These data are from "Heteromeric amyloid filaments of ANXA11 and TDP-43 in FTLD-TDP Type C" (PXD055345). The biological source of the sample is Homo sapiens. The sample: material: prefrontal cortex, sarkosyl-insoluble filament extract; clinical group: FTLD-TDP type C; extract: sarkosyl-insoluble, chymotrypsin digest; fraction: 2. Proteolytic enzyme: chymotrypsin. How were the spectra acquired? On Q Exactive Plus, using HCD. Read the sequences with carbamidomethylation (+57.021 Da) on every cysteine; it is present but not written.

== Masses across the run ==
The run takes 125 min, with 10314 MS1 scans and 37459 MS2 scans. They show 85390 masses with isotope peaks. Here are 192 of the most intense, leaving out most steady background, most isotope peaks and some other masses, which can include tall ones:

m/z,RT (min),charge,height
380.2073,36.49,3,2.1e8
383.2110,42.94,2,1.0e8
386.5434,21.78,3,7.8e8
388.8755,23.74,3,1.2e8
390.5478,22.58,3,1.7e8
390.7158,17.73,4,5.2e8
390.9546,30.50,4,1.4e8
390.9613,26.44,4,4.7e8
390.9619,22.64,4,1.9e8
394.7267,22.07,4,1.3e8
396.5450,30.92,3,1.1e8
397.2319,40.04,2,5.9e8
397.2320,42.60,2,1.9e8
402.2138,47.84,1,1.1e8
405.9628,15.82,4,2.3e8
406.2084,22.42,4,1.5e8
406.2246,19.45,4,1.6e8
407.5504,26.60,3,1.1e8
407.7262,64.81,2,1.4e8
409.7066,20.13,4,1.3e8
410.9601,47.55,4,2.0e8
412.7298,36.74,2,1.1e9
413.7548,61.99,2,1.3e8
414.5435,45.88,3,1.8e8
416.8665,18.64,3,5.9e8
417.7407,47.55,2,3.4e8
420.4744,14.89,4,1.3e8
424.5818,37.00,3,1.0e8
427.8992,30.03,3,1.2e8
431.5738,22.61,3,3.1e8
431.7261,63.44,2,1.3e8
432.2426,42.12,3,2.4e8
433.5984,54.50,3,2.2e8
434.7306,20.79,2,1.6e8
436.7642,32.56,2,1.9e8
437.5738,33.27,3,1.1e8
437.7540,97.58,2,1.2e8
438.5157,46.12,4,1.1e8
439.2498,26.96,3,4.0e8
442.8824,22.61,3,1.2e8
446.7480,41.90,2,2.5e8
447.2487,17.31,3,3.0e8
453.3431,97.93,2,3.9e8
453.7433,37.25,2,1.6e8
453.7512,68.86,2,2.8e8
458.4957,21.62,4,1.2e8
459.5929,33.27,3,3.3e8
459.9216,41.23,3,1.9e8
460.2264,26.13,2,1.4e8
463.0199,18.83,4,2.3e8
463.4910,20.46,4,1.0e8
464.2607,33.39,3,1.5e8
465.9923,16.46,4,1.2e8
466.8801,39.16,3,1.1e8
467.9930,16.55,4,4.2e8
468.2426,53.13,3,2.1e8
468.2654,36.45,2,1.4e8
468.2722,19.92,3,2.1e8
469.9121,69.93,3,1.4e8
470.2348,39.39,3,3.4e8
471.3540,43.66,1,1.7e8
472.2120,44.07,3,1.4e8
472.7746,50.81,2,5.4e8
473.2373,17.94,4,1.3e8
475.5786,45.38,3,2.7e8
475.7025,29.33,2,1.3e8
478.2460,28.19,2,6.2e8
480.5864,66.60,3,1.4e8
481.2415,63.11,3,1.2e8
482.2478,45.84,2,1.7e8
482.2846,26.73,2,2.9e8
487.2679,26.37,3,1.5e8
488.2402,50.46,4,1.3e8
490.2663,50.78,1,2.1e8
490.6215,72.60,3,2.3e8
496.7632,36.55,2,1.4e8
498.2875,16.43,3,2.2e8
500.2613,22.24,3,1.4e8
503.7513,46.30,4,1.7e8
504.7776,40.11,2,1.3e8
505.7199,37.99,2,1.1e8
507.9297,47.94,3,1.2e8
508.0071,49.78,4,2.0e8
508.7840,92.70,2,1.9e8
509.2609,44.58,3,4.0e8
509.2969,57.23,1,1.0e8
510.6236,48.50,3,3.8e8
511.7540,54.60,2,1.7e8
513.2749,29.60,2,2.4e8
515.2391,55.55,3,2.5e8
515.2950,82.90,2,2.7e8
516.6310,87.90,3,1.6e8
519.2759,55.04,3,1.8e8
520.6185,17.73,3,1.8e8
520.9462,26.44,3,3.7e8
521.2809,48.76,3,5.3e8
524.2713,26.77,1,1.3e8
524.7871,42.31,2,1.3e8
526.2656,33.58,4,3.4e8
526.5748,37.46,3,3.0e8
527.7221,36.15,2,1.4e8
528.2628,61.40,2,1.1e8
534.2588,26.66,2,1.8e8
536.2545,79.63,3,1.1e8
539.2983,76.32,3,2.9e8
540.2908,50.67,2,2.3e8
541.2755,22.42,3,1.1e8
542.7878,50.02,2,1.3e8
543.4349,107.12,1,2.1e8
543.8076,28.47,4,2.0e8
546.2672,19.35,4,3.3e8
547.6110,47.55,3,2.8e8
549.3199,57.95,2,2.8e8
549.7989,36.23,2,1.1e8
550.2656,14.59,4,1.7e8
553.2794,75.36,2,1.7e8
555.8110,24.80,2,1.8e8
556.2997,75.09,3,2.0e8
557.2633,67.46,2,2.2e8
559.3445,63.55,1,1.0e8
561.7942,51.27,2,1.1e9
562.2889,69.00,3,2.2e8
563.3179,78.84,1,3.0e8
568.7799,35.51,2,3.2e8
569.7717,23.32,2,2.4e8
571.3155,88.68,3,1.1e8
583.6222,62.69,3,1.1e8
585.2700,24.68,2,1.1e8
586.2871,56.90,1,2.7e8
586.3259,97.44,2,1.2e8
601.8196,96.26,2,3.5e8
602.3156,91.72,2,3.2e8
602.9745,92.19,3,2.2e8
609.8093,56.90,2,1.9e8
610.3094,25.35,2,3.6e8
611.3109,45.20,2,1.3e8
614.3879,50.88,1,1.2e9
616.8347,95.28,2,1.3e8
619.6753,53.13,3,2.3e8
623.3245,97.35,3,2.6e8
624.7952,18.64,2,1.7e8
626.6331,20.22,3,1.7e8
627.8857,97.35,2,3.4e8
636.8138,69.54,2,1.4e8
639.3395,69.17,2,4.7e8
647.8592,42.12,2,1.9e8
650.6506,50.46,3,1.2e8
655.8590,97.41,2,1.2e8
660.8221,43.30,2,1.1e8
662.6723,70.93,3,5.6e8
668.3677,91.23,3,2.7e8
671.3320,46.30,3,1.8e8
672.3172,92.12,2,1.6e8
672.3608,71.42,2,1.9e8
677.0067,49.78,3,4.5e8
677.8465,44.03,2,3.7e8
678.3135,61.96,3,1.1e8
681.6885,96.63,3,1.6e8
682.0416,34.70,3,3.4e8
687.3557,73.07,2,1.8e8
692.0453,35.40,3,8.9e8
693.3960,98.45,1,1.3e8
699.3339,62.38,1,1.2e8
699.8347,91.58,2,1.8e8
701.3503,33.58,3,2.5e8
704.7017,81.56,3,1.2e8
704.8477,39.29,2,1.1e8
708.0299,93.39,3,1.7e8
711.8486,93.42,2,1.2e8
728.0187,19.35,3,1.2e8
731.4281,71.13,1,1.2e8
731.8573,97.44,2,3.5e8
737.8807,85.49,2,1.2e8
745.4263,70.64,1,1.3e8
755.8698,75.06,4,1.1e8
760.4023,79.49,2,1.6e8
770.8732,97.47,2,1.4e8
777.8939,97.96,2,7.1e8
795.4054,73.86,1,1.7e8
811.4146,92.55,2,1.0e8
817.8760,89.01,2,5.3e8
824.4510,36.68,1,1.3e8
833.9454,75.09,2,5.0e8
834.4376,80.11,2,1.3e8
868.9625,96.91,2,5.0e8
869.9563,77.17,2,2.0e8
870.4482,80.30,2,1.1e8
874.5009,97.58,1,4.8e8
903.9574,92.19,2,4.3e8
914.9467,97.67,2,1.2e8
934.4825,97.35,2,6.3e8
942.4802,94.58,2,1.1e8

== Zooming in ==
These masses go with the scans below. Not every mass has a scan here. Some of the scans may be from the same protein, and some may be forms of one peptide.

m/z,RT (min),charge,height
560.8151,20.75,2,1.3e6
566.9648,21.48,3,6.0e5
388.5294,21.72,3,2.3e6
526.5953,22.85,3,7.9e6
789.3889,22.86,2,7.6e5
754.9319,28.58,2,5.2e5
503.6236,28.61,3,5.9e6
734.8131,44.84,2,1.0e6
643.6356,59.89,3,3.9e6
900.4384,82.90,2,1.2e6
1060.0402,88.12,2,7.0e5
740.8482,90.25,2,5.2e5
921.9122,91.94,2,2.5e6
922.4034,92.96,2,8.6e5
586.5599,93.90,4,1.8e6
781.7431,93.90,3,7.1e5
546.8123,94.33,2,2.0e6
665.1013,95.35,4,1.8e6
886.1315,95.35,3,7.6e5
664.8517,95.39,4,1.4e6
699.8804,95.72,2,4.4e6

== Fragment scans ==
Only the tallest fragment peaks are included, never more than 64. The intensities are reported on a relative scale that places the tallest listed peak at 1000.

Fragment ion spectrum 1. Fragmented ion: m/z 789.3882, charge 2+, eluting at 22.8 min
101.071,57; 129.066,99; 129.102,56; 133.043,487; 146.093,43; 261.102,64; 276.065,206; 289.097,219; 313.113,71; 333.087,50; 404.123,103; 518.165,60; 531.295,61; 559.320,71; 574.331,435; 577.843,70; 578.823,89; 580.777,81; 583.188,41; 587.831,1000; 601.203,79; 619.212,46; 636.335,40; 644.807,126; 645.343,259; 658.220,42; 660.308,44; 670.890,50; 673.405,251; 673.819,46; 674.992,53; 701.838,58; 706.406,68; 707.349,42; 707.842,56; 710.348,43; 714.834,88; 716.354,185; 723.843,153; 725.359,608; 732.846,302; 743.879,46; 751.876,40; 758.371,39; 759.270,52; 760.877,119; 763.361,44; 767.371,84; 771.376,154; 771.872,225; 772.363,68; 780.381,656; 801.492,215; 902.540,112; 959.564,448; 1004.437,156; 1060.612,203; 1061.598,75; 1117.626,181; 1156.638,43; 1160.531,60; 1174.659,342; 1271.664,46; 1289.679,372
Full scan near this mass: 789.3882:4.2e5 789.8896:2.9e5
Peaks accounted for: 574.33 is y5 | 673.41 is y6 | 801.49 is y7 | 902.54 is y8 | 959.56 is y9 | 1060.61 is y10 | 1117.63 is y11 | 559.32 is y11^2 | 1174.66 is y12 | 587.83 is y12^2 | 1289.68 is y13 | 645.34 is y13^2 | 725.36 is y14^2 | 760.88 is y15^2 | 129.07 is b2 | 289.10 is b3 | 404.12 is b4 | 518.17 is b6 | 619.21 is b7 | 1004.44 is b11 | 580.78 is b12^2 | 644.81 is b13^2 | 723.84 is b15^2 | 1156.64 is y12-18 | 578.82 is y12-18^2 | 1271.66 is y13-18 | 636.34 is y13-18^2 | 716.35 is y14-18^2 | 751.88 is y15-18^2 | 601.20 is b7-18 | 658.22 is b8-18 | 759.27 is b9-18 | 714.83 is b15-18^2 | 101.07 is a2 | 261.10 is a3 | 780.38 is precursor-18^2 | 276.07 is internal CD | 333.09 is internal CDG | 133.04 is Imm-C(cam)
Match: GACDGGTGTKVRQGTL
How sure: high, 99%

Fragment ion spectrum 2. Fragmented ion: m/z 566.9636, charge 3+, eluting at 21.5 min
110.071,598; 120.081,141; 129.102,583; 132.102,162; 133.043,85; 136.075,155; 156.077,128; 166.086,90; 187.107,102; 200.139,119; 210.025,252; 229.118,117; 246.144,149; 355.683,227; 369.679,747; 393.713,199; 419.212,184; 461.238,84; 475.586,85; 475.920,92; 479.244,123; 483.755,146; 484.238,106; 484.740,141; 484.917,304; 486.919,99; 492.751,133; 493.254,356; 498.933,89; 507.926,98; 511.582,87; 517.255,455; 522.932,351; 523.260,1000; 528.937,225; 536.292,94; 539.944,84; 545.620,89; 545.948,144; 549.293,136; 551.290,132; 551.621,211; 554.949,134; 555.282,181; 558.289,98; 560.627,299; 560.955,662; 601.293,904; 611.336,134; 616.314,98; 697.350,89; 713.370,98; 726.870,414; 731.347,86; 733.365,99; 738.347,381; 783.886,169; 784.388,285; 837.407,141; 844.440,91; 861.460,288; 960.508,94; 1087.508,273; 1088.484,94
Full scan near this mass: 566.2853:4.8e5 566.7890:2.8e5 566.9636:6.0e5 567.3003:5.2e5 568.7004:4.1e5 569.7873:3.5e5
Peaks accounted for: 132.10 is y1 | 246.14 is y2 | 733.37 is y6 | 861.46 is y7 | 549.29 is y9^2 | 601.29 is b5 | 738.35 is b6 | 369.68 is b6^2 | 837.41 is b7 | 419.21 is b7^2 | 611.34 is b10^2 | 726.87 is b12^2 | 783.89 is b13^2 | 229.12 is y2-17 | 844.44 is y7-17 | 560.63 is precursor-18^3 | 560.96 is precursor-17^3 | 110.07 is Imm-H | 133.04 is Imm-C(cam) | 784.39 is b13^2 13C
Match: RSEIDHVKKQCANL via the M+1 peak
How sure: high, 99%

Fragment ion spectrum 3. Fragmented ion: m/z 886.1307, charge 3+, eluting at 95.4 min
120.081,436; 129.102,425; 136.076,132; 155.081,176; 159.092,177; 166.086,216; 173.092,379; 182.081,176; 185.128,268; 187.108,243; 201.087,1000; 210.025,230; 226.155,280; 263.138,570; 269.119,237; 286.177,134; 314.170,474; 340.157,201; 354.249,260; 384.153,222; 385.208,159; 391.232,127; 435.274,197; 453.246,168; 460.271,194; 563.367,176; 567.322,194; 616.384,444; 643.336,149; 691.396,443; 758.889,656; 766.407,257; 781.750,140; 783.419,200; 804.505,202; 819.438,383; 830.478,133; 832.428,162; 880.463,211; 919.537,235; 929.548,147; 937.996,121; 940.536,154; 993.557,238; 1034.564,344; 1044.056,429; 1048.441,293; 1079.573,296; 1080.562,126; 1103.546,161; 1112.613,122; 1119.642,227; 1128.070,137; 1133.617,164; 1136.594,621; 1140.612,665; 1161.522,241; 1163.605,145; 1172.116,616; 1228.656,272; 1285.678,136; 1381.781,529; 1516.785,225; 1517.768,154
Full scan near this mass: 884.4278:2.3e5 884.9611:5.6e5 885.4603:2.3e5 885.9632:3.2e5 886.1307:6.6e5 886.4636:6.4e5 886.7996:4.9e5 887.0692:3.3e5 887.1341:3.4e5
Peaks accounted for: 166.09 is y1 | 435.27 is y3 | 563.37 is y4 | 804.51 is y6 | 919.54 is y7 | 460.27 is y7^2 | 1034.56 is y8 | 1133.62 is y9 | 567.32 is y9^2 | 1516.79 is y13 | 758.89 is y13^2 | 832.43 is y14^2 | 1044.06 is y18^2 | 1079.57 is y19^2 | 1136.59 is y20^2 | 1172.12 is y21^2 | 781.75 is y21^3 | 1228.66 is y22^2 | 819.44 is y22^3 | 201.09 is b2 | 314.17 is b3 | 385.21 is b4 | 783.42 is b8 | 880.46 is b9 | 993.56 is b10 | 1140.61 is b11 | 1128.07 is y20-17^2 | 1163.61 is y21-17^2 | 173.09 is a2 | 286.18 is a3 | 155.08 is internal PG | 185.13 is internal LA | 384.15 is internal PGND | 120.08 is Imm-F
Match: AELANAGRPLFPGNDVDDQLKRIF
How sure: high, 99%

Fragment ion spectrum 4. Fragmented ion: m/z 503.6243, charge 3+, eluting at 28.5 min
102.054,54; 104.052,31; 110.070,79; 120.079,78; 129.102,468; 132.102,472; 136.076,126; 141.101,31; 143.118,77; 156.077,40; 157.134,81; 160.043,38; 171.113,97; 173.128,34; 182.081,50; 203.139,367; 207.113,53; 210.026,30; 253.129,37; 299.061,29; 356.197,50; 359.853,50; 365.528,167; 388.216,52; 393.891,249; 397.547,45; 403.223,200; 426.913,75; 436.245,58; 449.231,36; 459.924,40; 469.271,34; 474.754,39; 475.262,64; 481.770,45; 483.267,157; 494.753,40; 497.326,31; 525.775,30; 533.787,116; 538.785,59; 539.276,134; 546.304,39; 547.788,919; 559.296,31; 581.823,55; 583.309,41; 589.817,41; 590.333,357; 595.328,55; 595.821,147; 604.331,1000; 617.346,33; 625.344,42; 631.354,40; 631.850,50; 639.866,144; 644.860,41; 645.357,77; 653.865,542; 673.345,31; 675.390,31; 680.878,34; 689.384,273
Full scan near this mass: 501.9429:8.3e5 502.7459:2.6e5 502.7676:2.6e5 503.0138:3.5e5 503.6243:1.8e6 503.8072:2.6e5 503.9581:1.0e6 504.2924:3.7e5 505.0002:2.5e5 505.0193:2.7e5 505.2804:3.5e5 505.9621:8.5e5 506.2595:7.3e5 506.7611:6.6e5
Peaks accounted for: 132.10 is y1 | 203.14 is y2 | 483.27 is b8^2 | 547.79 is b9^2 | 604.33 is b10^2 | 653.87 is b11^2 | 689.38 is b12^2 | 474.75 is b8-17^2 | 538.79 is b9-18^2 | 539.28 is b9-17^2 | 595.33 is b10-18^2 | 595.82 is b10-17^2 | 644.86 is b11-18^2 | 645.36 is b11-17^2 | 143.12 is internal VA-28 | 171.11 is internal VA | 102.05 is Imm-E | 110.07 is Imm-H
Match: KAKNRETHEIVAL
How sure: fairly high, 90%

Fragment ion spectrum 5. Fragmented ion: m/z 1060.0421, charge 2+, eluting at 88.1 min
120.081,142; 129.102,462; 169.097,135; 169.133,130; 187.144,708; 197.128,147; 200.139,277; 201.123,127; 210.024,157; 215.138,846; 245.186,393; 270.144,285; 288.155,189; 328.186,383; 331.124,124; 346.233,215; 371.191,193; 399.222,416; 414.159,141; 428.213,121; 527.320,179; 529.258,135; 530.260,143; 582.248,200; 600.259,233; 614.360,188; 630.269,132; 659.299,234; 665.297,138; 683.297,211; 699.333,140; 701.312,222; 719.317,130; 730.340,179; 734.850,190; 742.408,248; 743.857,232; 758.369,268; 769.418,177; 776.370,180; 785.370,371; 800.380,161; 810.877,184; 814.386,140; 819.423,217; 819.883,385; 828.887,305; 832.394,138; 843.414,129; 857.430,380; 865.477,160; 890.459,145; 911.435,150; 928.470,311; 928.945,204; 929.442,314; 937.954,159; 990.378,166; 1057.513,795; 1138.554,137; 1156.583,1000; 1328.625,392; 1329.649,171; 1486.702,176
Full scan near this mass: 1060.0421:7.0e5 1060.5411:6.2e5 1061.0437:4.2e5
Peaks accounted for: 245.19 is y2 | 346.23 is y3 | 328.19 is b3 | 399.22 is b4 | 527.32 is b5 | 614.36 is b6 | 742.41 is b7 | 857.43 is b8 | 928.47 is b9 | 1057.51 is b10 | 529.26 is b10^2 | 1156.58 is b11 | 1328.63 is b13 | 1486.70 is b15 | 743.86 is b15^2 | 937.95 is b19^2 | 911.44 is b9-17 | 1138.55 is b11-18 | 734.85 is b15-18^2 | 785.37 is b16-18^2 | 828.89 is b17-18^2 | 928.95 is b19-18^2 | 929.44 is b19-17^2 | 187.14 is internal TL-28 | 197.13 is internal TL-18 | 200.14 is internal AK | 201.12 is internal VT | 215.14 is internal TL | 270.14 is internal TSV-18 | 288.16 is internal TSV | 331.12 is internal SQD
Match: VDIAKSQDAEVGDGTTSVTLL
How sure: high, 99%

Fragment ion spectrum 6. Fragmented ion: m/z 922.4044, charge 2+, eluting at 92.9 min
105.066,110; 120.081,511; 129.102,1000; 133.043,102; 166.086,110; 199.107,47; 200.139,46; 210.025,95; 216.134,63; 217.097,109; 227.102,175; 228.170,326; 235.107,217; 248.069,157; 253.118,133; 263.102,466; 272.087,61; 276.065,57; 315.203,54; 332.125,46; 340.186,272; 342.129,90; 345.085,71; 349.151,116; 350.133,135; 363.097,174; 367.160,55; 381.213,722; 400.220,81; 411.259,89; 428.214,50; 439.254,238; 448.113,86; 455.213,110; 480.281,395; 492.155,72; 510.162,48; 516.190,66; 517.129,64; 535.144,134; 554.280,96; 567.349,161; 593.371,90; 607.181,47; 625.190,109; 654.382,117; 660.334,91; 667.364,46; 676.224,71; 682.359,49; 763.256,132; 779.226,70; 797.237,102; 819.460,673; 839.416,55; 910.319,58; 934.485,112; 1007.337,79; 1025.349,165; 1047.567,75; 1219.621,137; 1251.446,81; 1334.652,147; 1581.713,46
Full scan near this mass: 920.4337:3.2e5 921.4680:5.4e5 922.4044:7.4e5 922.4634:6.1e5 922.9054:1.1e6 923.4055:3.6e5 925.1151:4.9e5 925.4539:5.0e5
Peaks accounted for: 166.09 is y1 | 253.12 is y2 | 381.21 is y3 | 480.28 is y4 | 593.37 is y5 | 819.46 is y7 | 934.49 is y8 | 1047.57 is y9 | 1219.62 is y11 | 1334.65 is y12 | 1581.71 is y14 | 263.10 is b2 | 350.13 is b3 | 510.16 is b4 | 625.19 is b5 | 797.24 is b7 | 910.32 is b8 | 1025.35 is b9 | 1251.45 is b11 | 332.13 is b3-18 | 492.16 is b4-18 | 607.18 is b5-18 | 779.23 is b7-18 | 1007.34 is b9-18 | 235.11 is a2 | 199.11 is internal PE-28 | 216.13 is internal KS | 227.10 is internal PE | 228.17 is internal VK | 248.07 is internal SC | 276.07 is internal CN[+0.9840] | 315.20 is internal VKS | 340.19 is internal PEI | 342.13 is internal DPE | 345.09 is internal DSC-18 | 363.10 is internal DSC | 439.25 is internal PEIV | 448.11 is internal CN[+0.9840]GD | 455.21 is internal LDPE | 567.35 is internal PEIVK | 654.38 is internal PEIVKS | 120.08 is Imm-F | 133.04 is Imm-C(cam)
Match: FDSCN[+0.9840]GDLDPEIVKSF
How sure: high, 99%

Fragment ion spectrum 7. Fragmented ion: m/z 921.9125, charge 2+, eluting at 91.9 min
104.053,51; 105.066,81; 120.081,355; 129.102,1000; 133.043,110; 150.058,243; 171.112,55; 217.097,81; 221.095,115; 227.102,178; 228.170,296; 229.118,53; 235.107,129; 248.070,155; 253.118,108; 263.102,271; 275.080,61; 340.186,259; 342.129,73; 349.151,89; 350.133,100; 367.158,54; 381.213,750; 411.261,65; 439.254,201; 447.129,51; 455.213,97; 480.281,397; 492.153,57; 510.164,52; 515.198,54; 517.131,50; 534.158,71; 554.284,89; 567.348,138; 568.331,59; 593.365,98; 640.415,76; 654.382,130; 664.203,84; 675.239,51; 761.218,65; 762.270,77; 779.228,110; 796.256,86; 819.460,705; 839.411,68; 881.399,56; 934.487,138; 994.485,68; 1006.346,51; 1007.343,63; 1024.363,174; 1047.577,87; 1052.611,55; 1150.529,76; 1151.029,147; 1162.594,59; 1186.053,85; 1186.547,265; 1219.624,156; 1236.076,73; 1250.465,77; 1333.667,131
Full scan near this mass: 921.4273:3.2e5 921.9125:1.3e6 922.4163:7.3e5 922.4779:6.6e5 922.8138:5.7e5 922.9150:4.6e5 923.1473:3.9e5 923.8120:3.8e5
Against scan 6, the neutral mass is about 0.98 Da lighter. Shared peaks include scan 6's y2, y3, y4, y5, y7, y8, y9 and y11. Shifted by that mass: scan 6's b7 to 796.26, b9 to 1024.36, b11 to 1250.47, y12 to 1333.67.
Peaks accounted for: 253.12 is y2 | 381.21 is y3 | 480.28 is y4 | 593.37 is y5 | 819.46 is y7 | 934.49 is y8 | 1047.58 is y9 | 1162.59 is y10 | 1219.62 is y11 | 1333.67 is y12 | 263.10 is b2 | 350.13 is b3 | 510.16 is b4 | 796.26 is b7 | 1024.36 is b9 | 1250.47 is b11 | 492.15 is b4-18 | 664.20 is b6-17 | 779.23 is b7-17 | 1006.35 is b9-18 | 1007.34 is b9-17 | 235.11 is a2 | 227.10 is internal PE | 228.17 is internal VK | 229.12 is internal DL | 248.07 is internal SC | 275.08 is internal CN | 340.19 is internal PEI | 342.13 is internal DPE | 439.25 is internal PEIV | 447.13 is internal CNGD | 455.21 is internal LDPE | 567.35 is internal PEIVK | 654.38 is internal PEIVKS | 120.08 is Imm-F | 133.04 is Imm-C(cam)
Match: FDSCNGDLDPEIVKSF
How sure: high, 99%

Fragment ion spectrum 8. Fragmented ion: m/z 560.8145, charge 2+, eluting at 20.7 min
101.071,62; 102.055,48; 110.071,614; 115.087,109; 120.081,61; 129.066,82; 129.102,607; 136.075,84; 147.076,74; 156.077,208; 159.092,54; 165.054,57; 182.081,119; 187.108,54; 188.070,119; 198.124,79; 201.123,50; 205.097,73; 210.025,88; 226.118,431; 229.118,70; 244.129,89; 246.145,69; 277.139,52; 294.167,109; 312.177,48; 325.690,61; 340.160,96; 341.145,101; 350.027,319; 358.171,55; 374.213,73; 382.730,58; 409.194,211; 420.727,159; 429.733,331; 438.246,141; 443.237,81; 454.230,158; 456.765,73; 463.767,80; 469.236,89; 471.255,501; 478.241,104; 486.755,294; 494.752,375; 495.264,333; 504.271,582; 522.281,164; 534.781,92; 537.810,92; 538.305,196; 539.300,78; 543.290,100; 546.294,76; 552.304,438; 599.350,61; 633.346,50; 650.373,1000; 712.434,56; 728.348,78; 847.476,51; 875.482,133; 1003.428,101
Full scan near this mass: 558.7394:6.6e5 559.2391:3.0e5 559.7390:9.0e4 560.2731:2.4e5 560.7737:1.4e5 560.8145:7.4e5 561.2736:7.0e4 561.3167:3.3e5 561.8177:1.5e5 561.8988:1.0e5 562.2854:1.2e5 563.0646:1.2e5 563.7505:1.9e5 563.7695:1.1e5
Peaks accounted for: 246.15 is y2 | 471.26 is y4 | 599.35 is y5 | 712.43 is y6 | 294.17 is b2 | 409.19 is b3 | 522.28 is b4 | 650.37 is b5 | 325.69 is b5^2 | 374.21 is b6^2 | 875.48 is b7 | 438.25 is b7^2 | 495.26 is b8^2 | 229.12 is y2-17 | 454.23 is y4-17 | 277.14 is b2-17 | 504.27 is b4-18 | 633.35 is b5-17 | 429.73 is b7-17^2 | 486.76 is b8-17^2 | 552.30 is precursor-17^2 | 198.12 is internal PQ-28 | 226.12 is internal PQ | 340.16 is internal PQN | 101.07 is Imm-Q | 110.07 is Imm-H
Match: HRDLKPQNL
How sure: low, 45%
Other candidates: HRDIKPQNL, low, 45%; HRDLKPQNI, very low, 10%
These differ only by I and L, which have the same mass.

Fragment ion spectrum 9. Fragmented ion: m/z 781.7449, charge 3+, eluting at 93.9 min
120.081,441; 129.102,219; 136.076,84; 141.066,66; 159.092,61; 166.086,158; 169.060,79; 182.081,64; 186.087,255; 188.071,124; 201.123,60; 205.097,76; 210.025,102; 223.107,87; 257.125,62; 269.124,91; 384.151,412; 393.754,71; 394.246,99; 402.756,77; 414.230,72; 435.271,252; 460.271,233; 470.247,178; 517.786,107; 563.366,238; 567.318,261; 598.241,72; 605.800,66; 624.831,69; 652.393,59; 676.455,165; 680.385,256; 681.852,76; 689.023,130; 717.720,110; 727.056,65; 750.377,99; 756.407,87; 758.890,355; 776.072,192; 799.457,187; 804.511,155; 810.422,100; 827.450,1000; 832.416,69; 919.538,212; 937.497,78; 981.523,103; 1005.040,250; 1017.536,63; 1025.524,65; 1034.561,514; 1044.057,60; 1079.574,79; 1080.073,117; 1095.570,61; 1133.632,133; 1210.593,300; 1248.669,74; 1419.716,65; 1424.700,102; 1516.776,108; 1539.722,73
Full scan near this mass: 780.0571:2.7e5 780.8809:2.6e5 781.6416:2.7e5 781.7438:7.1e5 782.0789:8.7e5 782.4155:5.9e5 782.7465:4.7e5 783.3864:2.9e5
Against scan 3, this peptide measures about 313.16 Da lighter. The peaks in common include scan 3's y8, y9, y9^2, y13, y13^2, y14^2, y18^2 and y19^2. Shifted by that mass: that scan's b10 to 680.39 (b7 here), b11 to 827.45 (b8 here).
Peaks accounted for: 166.09 is y1 | 435.27 is y3 | 563.37 is y4 | 676.46 is y5 | 804.51 is y6 | 402.76 is y6^2 | 919.54 is y7 | 460.27 is y7^2 | 1034.56 is y8 | 517.79 is y8^2 | 1133.63 is y9 | 567.32 is y9^2 | 1248.67 is y10 | 624.83 is y10^2 | 681.85 is y11^2 | 1419.72 is y12 | 1516.78 is y13 | 758.89 is y13^2 | 832.42 is y14^2 | 937.50 is y16^2 | 1044.06 is y18^2 | 1079.57 is y19^2 | 186.09 is b2 | 257.13 is b3 | 470.25 is b5 | 680.39 is b7 | 827.45 is b8 | 414.23 is b8^2 | 981.52 is b10 | 1095.57 is b11 | 1210.59 is b12 | 605.80 is b12^2 | 1424.70 is b14 | 1539.72 is b15 | 394.25 is y6-17^2 | 1017.54 is y8-17 | 750.38 is y13-17^2 | 169.06 is b2-17 | 810.42 is b8-17 | 652.39 is a7 | 799.46 is a8 | 776.07 is precursor-17^3 | 269.12 is internal PGN | 384.15 is internal PGND | 120.08 is Imm-F | 1080.07 is y19^2 13C
Match: ANAGRPLFPGNDVDDQLKRIF
How sure: high, 99%

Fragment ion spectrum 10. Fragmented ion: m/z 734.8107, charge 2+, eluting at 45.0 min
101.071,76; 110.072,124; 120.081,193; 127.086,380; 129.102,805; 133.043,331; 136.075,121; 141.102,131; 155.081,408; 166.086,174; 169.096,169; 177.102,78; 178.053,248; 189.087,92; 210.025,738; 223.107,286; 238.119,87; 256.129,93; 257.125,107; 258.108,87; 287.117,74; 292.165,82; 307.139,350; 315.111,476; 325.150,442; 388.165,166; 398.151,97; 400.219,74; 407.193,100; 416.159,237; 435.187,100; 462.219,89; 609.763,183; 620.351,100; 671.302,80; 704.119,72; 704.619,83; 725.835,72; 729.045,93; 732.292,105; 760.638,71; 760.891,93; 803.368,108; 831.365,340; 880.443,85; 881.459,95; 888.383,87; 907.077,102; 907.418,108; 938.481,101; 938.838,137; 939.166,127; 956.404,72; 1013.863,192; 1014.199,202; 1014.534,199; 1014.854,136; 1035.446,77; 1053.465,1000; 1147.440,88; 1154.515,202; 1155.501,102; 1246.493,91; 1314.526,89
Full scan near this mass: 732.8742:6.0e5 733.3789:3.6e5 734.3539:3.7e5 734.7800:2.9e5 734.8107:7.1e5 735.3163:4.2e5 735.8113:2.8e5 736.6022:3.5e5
Peaks accounted for: 166.09 is y1 | 223.11 is y2 | 435.19 is y8^2 | 956.40 is y9 | 1053.47 is y10 | 1154.52 is y11 | 1314.53 is y12 | 155.08 is b2 | 315.11 is b3 | 416.16 is b4 | 1147.44 is b11 | 1035.45 is y10-18 | 398.15 is b4-18 | 127.09 is a2 | 287.12 is a3 | 388.17 is a4 | 400.22 is internal PSSK | 120.08 is Imm-F | 133.04 is Imm-C(cam)
Match: GPCTPSSKDCGVGF
How sure: high, 99%

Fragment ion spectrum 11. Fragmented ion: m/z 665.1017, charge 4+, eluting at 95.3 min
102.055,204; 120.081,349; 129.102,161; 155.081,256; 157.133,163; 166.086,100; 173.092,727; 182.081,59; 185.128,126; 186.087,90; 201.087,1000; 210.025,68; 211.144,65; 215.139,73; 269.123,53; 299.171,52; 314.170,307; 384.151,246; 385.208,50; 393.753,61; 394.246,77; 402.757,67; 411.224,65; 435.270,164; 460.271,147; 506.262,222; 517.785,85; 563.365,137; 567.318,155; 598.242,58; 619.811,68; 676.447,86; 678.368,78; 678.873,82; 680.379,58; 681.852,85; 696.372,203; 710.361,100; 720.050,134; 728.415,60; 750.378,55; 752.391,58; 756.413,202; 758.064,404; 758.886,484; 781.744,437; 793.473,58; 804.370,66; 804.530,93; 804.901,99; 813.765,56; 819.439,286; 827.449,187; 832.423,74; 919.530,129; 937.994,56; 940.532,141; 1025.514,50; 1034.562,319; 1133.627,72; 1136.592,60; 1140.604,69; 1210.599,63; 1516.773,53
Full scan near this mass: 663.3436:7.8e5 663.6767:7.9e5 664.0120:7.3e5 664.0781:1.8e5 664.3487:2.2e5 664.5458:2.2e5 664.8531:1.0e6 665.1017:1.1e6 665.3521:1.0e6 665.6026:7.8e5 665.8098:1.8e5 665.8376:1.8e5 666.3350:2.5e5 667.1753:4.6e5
Peaks accounted for: 166.09 is y1 | 435.27 is y3 | 563.37 is y4 | 676.45 is y5 | 402.76 is y6^2 | 919.53 is y7 | 460.27 is y7^2 | 1034.56 is y8 | 517.79 is y8^2 | 1133.63 is y9 | 567.32 is y9^2 | 681.85 is y11^2 | 710.36 is y12^2 | 1516.77 is y13 | 758.89 is y13^2 | 506.26 is y13^3 | 832.42 is y14^2 | 696.37 is y18^3 | 720.05 is y19^3 | 1136.59 is y20^2 | 758.06 is y20^3 | 781.74 is y21^3 | 819.44 is y22^3 | 201.09 is b2 | 314.17 is b3 | 385.21 is b4 | 1140.60 is b11 | 394.25 is y6-17^2 | 750.38 is y13-17^2 | 173.09 is a2 | 155.08 is internal PG | 157.13 is internal LA-28 | 185.13 is internal LA | 186.09 is internal AN | 211.14 is internal PL | 269.12 is internal PGN | 299.17 is internal LAN | 384.15 is internal PGND | 598.24 is internal PGNDVD | 102.06 is Imm-E | 120.08 is Imm-F
Match: AELANAGRPLFPGNDVDDQLKRIF via the M+1 peak
How sure: high, 99%

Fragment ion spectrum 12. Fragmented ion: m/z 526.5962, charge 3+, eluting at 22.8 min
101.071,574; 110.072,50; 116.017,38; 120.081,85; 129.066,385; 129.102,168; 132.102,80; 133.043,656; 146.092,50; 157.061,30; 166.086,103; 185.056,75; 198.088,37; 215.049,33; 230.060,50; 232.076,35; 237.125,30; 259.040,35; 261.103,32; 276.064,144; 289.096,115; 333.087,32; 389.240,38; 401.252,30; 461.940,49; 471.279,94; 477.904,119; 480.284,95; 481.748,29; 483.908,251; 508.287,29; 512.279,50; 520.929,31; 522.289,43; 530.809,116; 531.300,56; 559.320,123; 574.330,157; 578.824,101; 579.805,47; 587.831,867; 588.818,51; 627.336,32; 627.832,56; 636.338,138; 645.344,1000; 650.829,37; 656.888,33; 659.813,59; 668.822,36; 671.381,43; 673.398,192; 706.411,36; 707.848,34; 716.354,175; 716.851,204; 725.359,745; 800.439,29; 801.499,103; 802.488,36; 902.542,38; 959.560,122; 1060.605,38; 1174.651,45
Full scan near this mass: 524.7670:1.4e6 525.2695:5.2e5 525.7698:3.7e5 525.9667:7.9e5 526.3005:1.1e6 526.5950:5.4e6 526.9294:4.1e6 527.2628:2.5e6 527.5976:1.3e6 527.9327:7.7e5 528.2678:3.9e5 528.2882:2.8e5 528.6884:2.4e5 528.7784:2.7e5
Same neutral mass as scan 1, at another charge and at about the same time. Shared peaks include scan 1's y8, y9, y10, y11^2, y12, y12^2, y13^2 and y14^2.
Peaks accounted for: 132.10 is y1 | 574.33 is y5 | 673.40 is y6 | 801.50 is y7 | 401.25 is y7^2 | 902.54 is y8 | 959.56 is y9 | 480.28 is y9^2 | 1060.61 is y10 | 530.81 is y10^2 | 559.32 is y11^2 | 1174.65 is y12 | 587.83 is y12^2 | 645.34 is y13^2 | 725.36 is y14^2 | 483.91 is y14^3 | 129.07 is b2 | 289.10 is b3 | 471.28 is y9-18^2 | 578.82 is y12-18^2 | 636.34 is y13-18^2 | 716.35 is y14-18^2 | 716.85 is y14-17^2 | 101.07 is a2 | 261.10 is a3 | 232.08 is internal AC | 276.06 is internal CD | 333.09 is internal CDG | 133.04 is Imm-C(cam)
Match: GACDGGTGTKVRQGTL
How sure: high, 99%

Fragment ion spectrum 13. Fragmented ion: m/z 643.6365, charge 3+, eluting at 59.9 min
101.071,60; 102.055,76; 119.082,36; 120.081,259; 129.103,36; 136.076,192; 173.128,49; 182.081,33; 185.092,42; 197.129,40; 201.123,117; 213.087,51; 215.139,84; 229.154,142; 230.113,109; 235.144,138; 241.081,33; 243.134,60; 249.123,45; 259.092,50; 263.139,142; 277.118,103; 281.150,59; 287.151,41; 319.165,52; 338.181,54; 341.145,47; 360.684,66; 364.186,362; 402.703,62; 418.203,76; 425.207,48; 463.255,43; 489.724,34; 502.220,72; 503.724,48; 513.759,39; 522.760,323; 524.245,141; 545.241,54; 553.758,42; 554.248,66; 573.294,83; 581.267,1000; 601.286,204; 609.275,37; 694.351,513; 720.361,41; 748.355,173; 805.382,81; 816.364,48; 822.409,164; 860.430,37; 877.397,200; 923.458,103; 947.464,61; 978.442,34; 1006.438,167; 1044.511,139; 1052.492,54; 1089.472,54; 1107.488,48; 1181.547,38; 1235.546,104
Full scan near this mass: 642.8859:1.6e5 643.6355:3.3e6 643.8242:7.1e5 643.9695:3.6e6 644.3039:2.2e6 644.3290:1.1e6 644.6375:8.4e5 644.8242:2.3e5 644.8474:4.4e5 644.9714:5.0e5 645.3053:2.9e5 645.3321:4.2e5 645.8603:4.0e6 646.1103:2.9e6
Peaks accounted for: 182.08 is y1 | 338.18 is y2 | 524.25 is y4 | 581.27 is y5 | 694.35 is y6 | 822.41 is y7 | 923.46 is y8 | 1052.49 is y9 | 1181.55 is y10 | 502.22 is b4 | 601.29 is b5 | 748.36 is b6 | 877.40 is b7 | 1006.44 is b8 | 503.72 is b8^2 | 1107.49 is b9 | 554.25 is b9^2 | 1235.55 is b10 | 805.38 is y7-17 | 402.70 is y7-18^2 | 1089.47 is b9-18 | 545.24 is b9-18^2 | 609.28 is b10-18^2 | 573.29 is a5 | 720.36 is a6 | 978.44 is a8 | 230.11 is internal TQ | 241.08 is internal EE-18 | 249.12 is internal FE-28 | 259.09 is internal EE | 277.12 is internal FE | 101.07 is Imm-Q | 102.06 is Imm-E | 120.08 is Imm-F | 136.08 is Imm-Y
Match: GRCQVFEETQIGGERY
How sure: high, 99%

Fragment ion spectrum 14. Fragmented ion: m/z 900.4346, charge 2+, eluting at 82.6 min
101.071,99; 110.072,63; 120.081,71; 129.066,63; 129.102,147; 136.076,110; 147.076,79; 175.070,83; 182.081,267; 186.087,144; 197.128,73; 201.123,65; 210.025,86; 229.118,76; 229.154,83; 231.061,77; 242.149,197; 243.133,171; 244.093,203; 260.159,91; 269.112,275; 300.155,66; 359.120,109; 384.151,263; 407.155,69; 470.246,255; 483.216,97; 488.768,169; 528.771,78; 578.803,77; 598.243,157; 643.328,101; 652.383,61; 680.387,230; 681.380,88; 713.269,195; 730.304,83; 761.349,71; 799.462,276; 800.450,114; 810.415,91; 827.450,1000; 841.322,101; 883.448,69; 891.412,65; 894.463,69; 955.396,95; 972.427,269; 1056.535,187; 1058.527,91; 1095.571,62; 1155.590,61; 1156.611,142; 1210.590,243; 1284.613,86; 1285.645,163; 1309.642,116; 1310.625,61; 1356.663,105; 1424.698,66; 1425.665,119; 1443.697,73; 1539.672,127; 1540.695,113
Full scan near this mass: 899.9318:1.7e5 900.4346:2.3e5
Peaks accounted for: 260.16 is y2 | 972.43 is y9 | 186.09 is b2 | 470.25 is b5 | 680.39 is b7 | 827.45 is b8 | 1095.57 is b11 | 1210.59 is b12 | 1309.64 is b13 | 1424.70 is b14 | 242.15 is y2-18 | 243.13 is y2-17 | 955.40 is y9-17 | 810.42 is b8-17 | 761.35 is b15-18^2 | 652.38 is a7 | 891.41 is precursor-17^2 | 359.12 is internal DDQ | 384.15 is internal PGND | 483.22 is internal PGNDV | 598.24 is internal PGNDVD | 101.07 is Imm-Q | 120.08 is Imm-F
Match: ANAGRPLFPGNDVDDQL via the M+1 peak
How sure: fairly high, 90%

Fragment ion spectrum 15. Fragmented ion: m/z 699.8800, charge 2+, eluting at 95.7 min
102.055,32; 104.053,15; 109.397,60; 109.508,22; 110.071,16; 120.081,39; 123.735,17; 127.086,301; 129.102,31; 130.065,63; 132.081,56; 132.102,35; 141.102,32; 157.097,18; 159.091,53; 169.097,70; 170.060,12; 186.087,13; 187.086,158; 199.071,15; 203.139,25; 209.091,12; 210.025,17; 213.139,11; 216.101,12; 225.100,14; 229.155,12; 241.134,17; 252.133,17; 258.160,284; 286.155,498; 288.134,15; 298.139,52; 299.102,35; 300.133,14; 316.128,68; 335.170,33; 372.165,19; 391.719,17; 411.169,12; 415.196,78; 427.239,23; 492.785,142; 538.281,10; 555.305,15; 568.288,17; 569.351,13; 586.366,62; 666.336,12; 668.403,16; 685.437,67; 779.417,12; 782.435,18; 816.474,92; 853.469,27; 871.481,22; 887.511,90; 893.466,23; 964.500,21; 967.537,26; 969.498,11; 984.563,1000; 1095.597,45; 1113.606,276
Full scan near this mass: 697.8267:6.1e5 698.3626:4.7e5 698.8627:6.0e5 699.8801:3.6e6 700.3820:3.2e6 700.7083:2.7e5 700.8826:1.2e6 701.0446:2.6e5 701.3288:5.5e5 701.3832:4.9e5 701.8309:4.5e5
Peaks accounted for: 132.10 is y1 | 203.14 is y2 | 586.37 is y5 | 685.44 is y6 | 816.47 is y7 | 887.51 is y8 | 984.56 is y9 | 492.79 is y9^2 | 1113.61 is y10 | 286.16 is b2 | 415.20 is b3 | 969.50 is b8 | 668.40 is y6-17 | 967.54 is y9-17 | 1095.60 is y10-18 | 258.16 is a2 | 141.10 is internal PA-28 | 169.10 is internal PA | 186.09 is internal NA | 288.13 is internal WE-28 | 298.14 is internal EPA | 316.13 is internal WE | 555.31 is internal PAMVR | 102.06 is Imm-E | 104.05 is Imm-M | 159.09 is Imm-W
Match: VWEPAMVRINAL
How sure: high, 99%

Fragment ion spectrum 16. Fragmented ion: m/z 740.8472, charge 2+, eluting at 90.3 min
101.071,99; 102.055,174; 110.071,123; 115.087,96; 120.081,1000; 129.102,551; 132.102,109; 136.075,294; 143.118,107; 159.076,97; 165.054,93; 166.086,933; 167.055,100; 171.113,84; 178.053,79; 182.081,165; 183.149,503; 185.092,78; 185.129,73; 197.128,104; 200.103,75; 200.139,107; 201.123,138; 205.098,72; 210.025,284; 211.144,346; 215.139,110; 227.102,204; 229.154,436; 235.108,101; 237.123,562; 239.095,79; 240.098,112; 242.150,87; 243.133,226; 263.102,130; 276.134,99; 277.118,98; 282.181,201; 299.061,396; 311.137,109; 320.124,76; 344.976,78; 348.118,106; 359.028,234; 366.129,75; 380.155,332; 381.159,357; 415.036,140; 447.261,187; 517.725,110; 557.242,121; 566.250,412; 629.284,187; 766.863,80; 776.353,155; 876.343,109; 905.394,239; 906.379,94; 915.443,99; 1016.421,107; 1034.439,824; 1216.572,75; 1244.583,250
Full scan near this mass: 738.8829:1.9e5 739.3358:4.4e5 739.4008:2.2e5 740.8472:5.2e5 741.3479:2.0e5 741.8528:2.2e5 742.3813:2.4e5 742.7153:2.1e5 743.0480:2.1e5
Peaks accounted for: 166.09 is y1 | 237.12 is y2 | 447.26 is y4 | 629.28 is b7 | 776.35 is b8 | 905.39 is b9 | 1034.44 is b10 | 517.73 is b10^2 | 566.25 is b11^2 | 1244.58 is b12 | 1016.42 is b10-18 | 557.24 is b11-18^2 | 282.18 is internal PIA | 320.12 is internal GDF | 102.06 is Imm-E | 120.08 is Imm-F
Match: KSSGPGDFEEPIAF
How sure: high, 98%

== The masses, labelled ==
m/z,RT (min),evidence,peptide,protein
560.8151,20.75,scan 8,HRDLKPQNL (I or L uncertain),CDK5 (or a close relative)
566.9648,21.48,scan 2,RSEIDHVKKQCANL via the M+1 peak,"KRT6A (or a close relative), a contaminant"
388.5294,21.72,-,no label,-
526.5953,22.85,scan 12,GACDGGTGTKVRQGTL,MDK
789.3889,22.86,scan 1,GACDGGTGTKVRQGTL,MDK
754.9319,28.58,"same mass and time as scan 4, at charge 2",KAKNRETHEIVAL,CDK5
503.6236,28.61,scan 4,KAKNRETHEIVAL,CDK5
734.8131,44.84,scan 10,GPCTPSSKDCGVGF,MDK
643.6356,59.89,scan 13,GRCQVFEETQIGGERY,CCT7
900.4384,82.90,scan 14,ANAGRPLFPGNDVDDQL via the M+1 peak,CDK5
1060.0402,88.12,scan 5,VDIAKSQDAEVGDGTTSVTLL,CCT7
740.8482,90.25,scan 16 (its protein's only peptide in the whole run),KSSGPGDFEEPIAF,IL1RAPL1 (rests on one peptide)
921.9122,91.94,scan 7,FDSCNGDLDPEIVKSF,CDK5
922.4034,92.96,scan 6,FDSCN[+0.9840]GDLDPEIVKSF,CDK5
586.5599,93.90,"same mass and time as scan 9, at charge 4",ANAGRPLFPGNDVDDQLKRIF,CDK5
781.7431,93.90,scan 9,ANAGRPLFPGNDVDDQLKRIF,CDK5
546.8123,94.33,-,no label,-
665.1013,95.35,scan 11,AELANAGRPLFPGNDVDDQLKRIF via the M+1 peak,CDK5
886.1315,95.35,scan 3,AELANAGRPLFPGNDVDDQLKRIF,CDK5
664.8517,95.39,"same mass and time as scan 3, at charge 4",AELANAGRPLFPGNDVDDQLKRIF,CDK5
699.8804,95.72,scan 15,VWEPAMVRINAL,CCT7

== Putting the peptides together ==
- Scans 1, 10 and 12: 2 peptides of Midkine (MDK, P21741). These scans cover residues 43-56 and 92-107 of its 143 residues.
- Scans 3, 4, 6, 7, 8, 9, 11 and 14: 6 peptides of Cyclin-dependent kinase 5 (CDK5, Q00535). These scans cover residues 20-32, 91-106, 124-132 and 193-216 of its 292 residues. 1 of the peptides could also come from a close relative.
- Scans 5, 13 and 15: 3 peptides of T-complex protein 1 subunit eta (CCT7, Q99832). These scans cover residues 80-100, 343-358 and 492-503 of its 543 residues.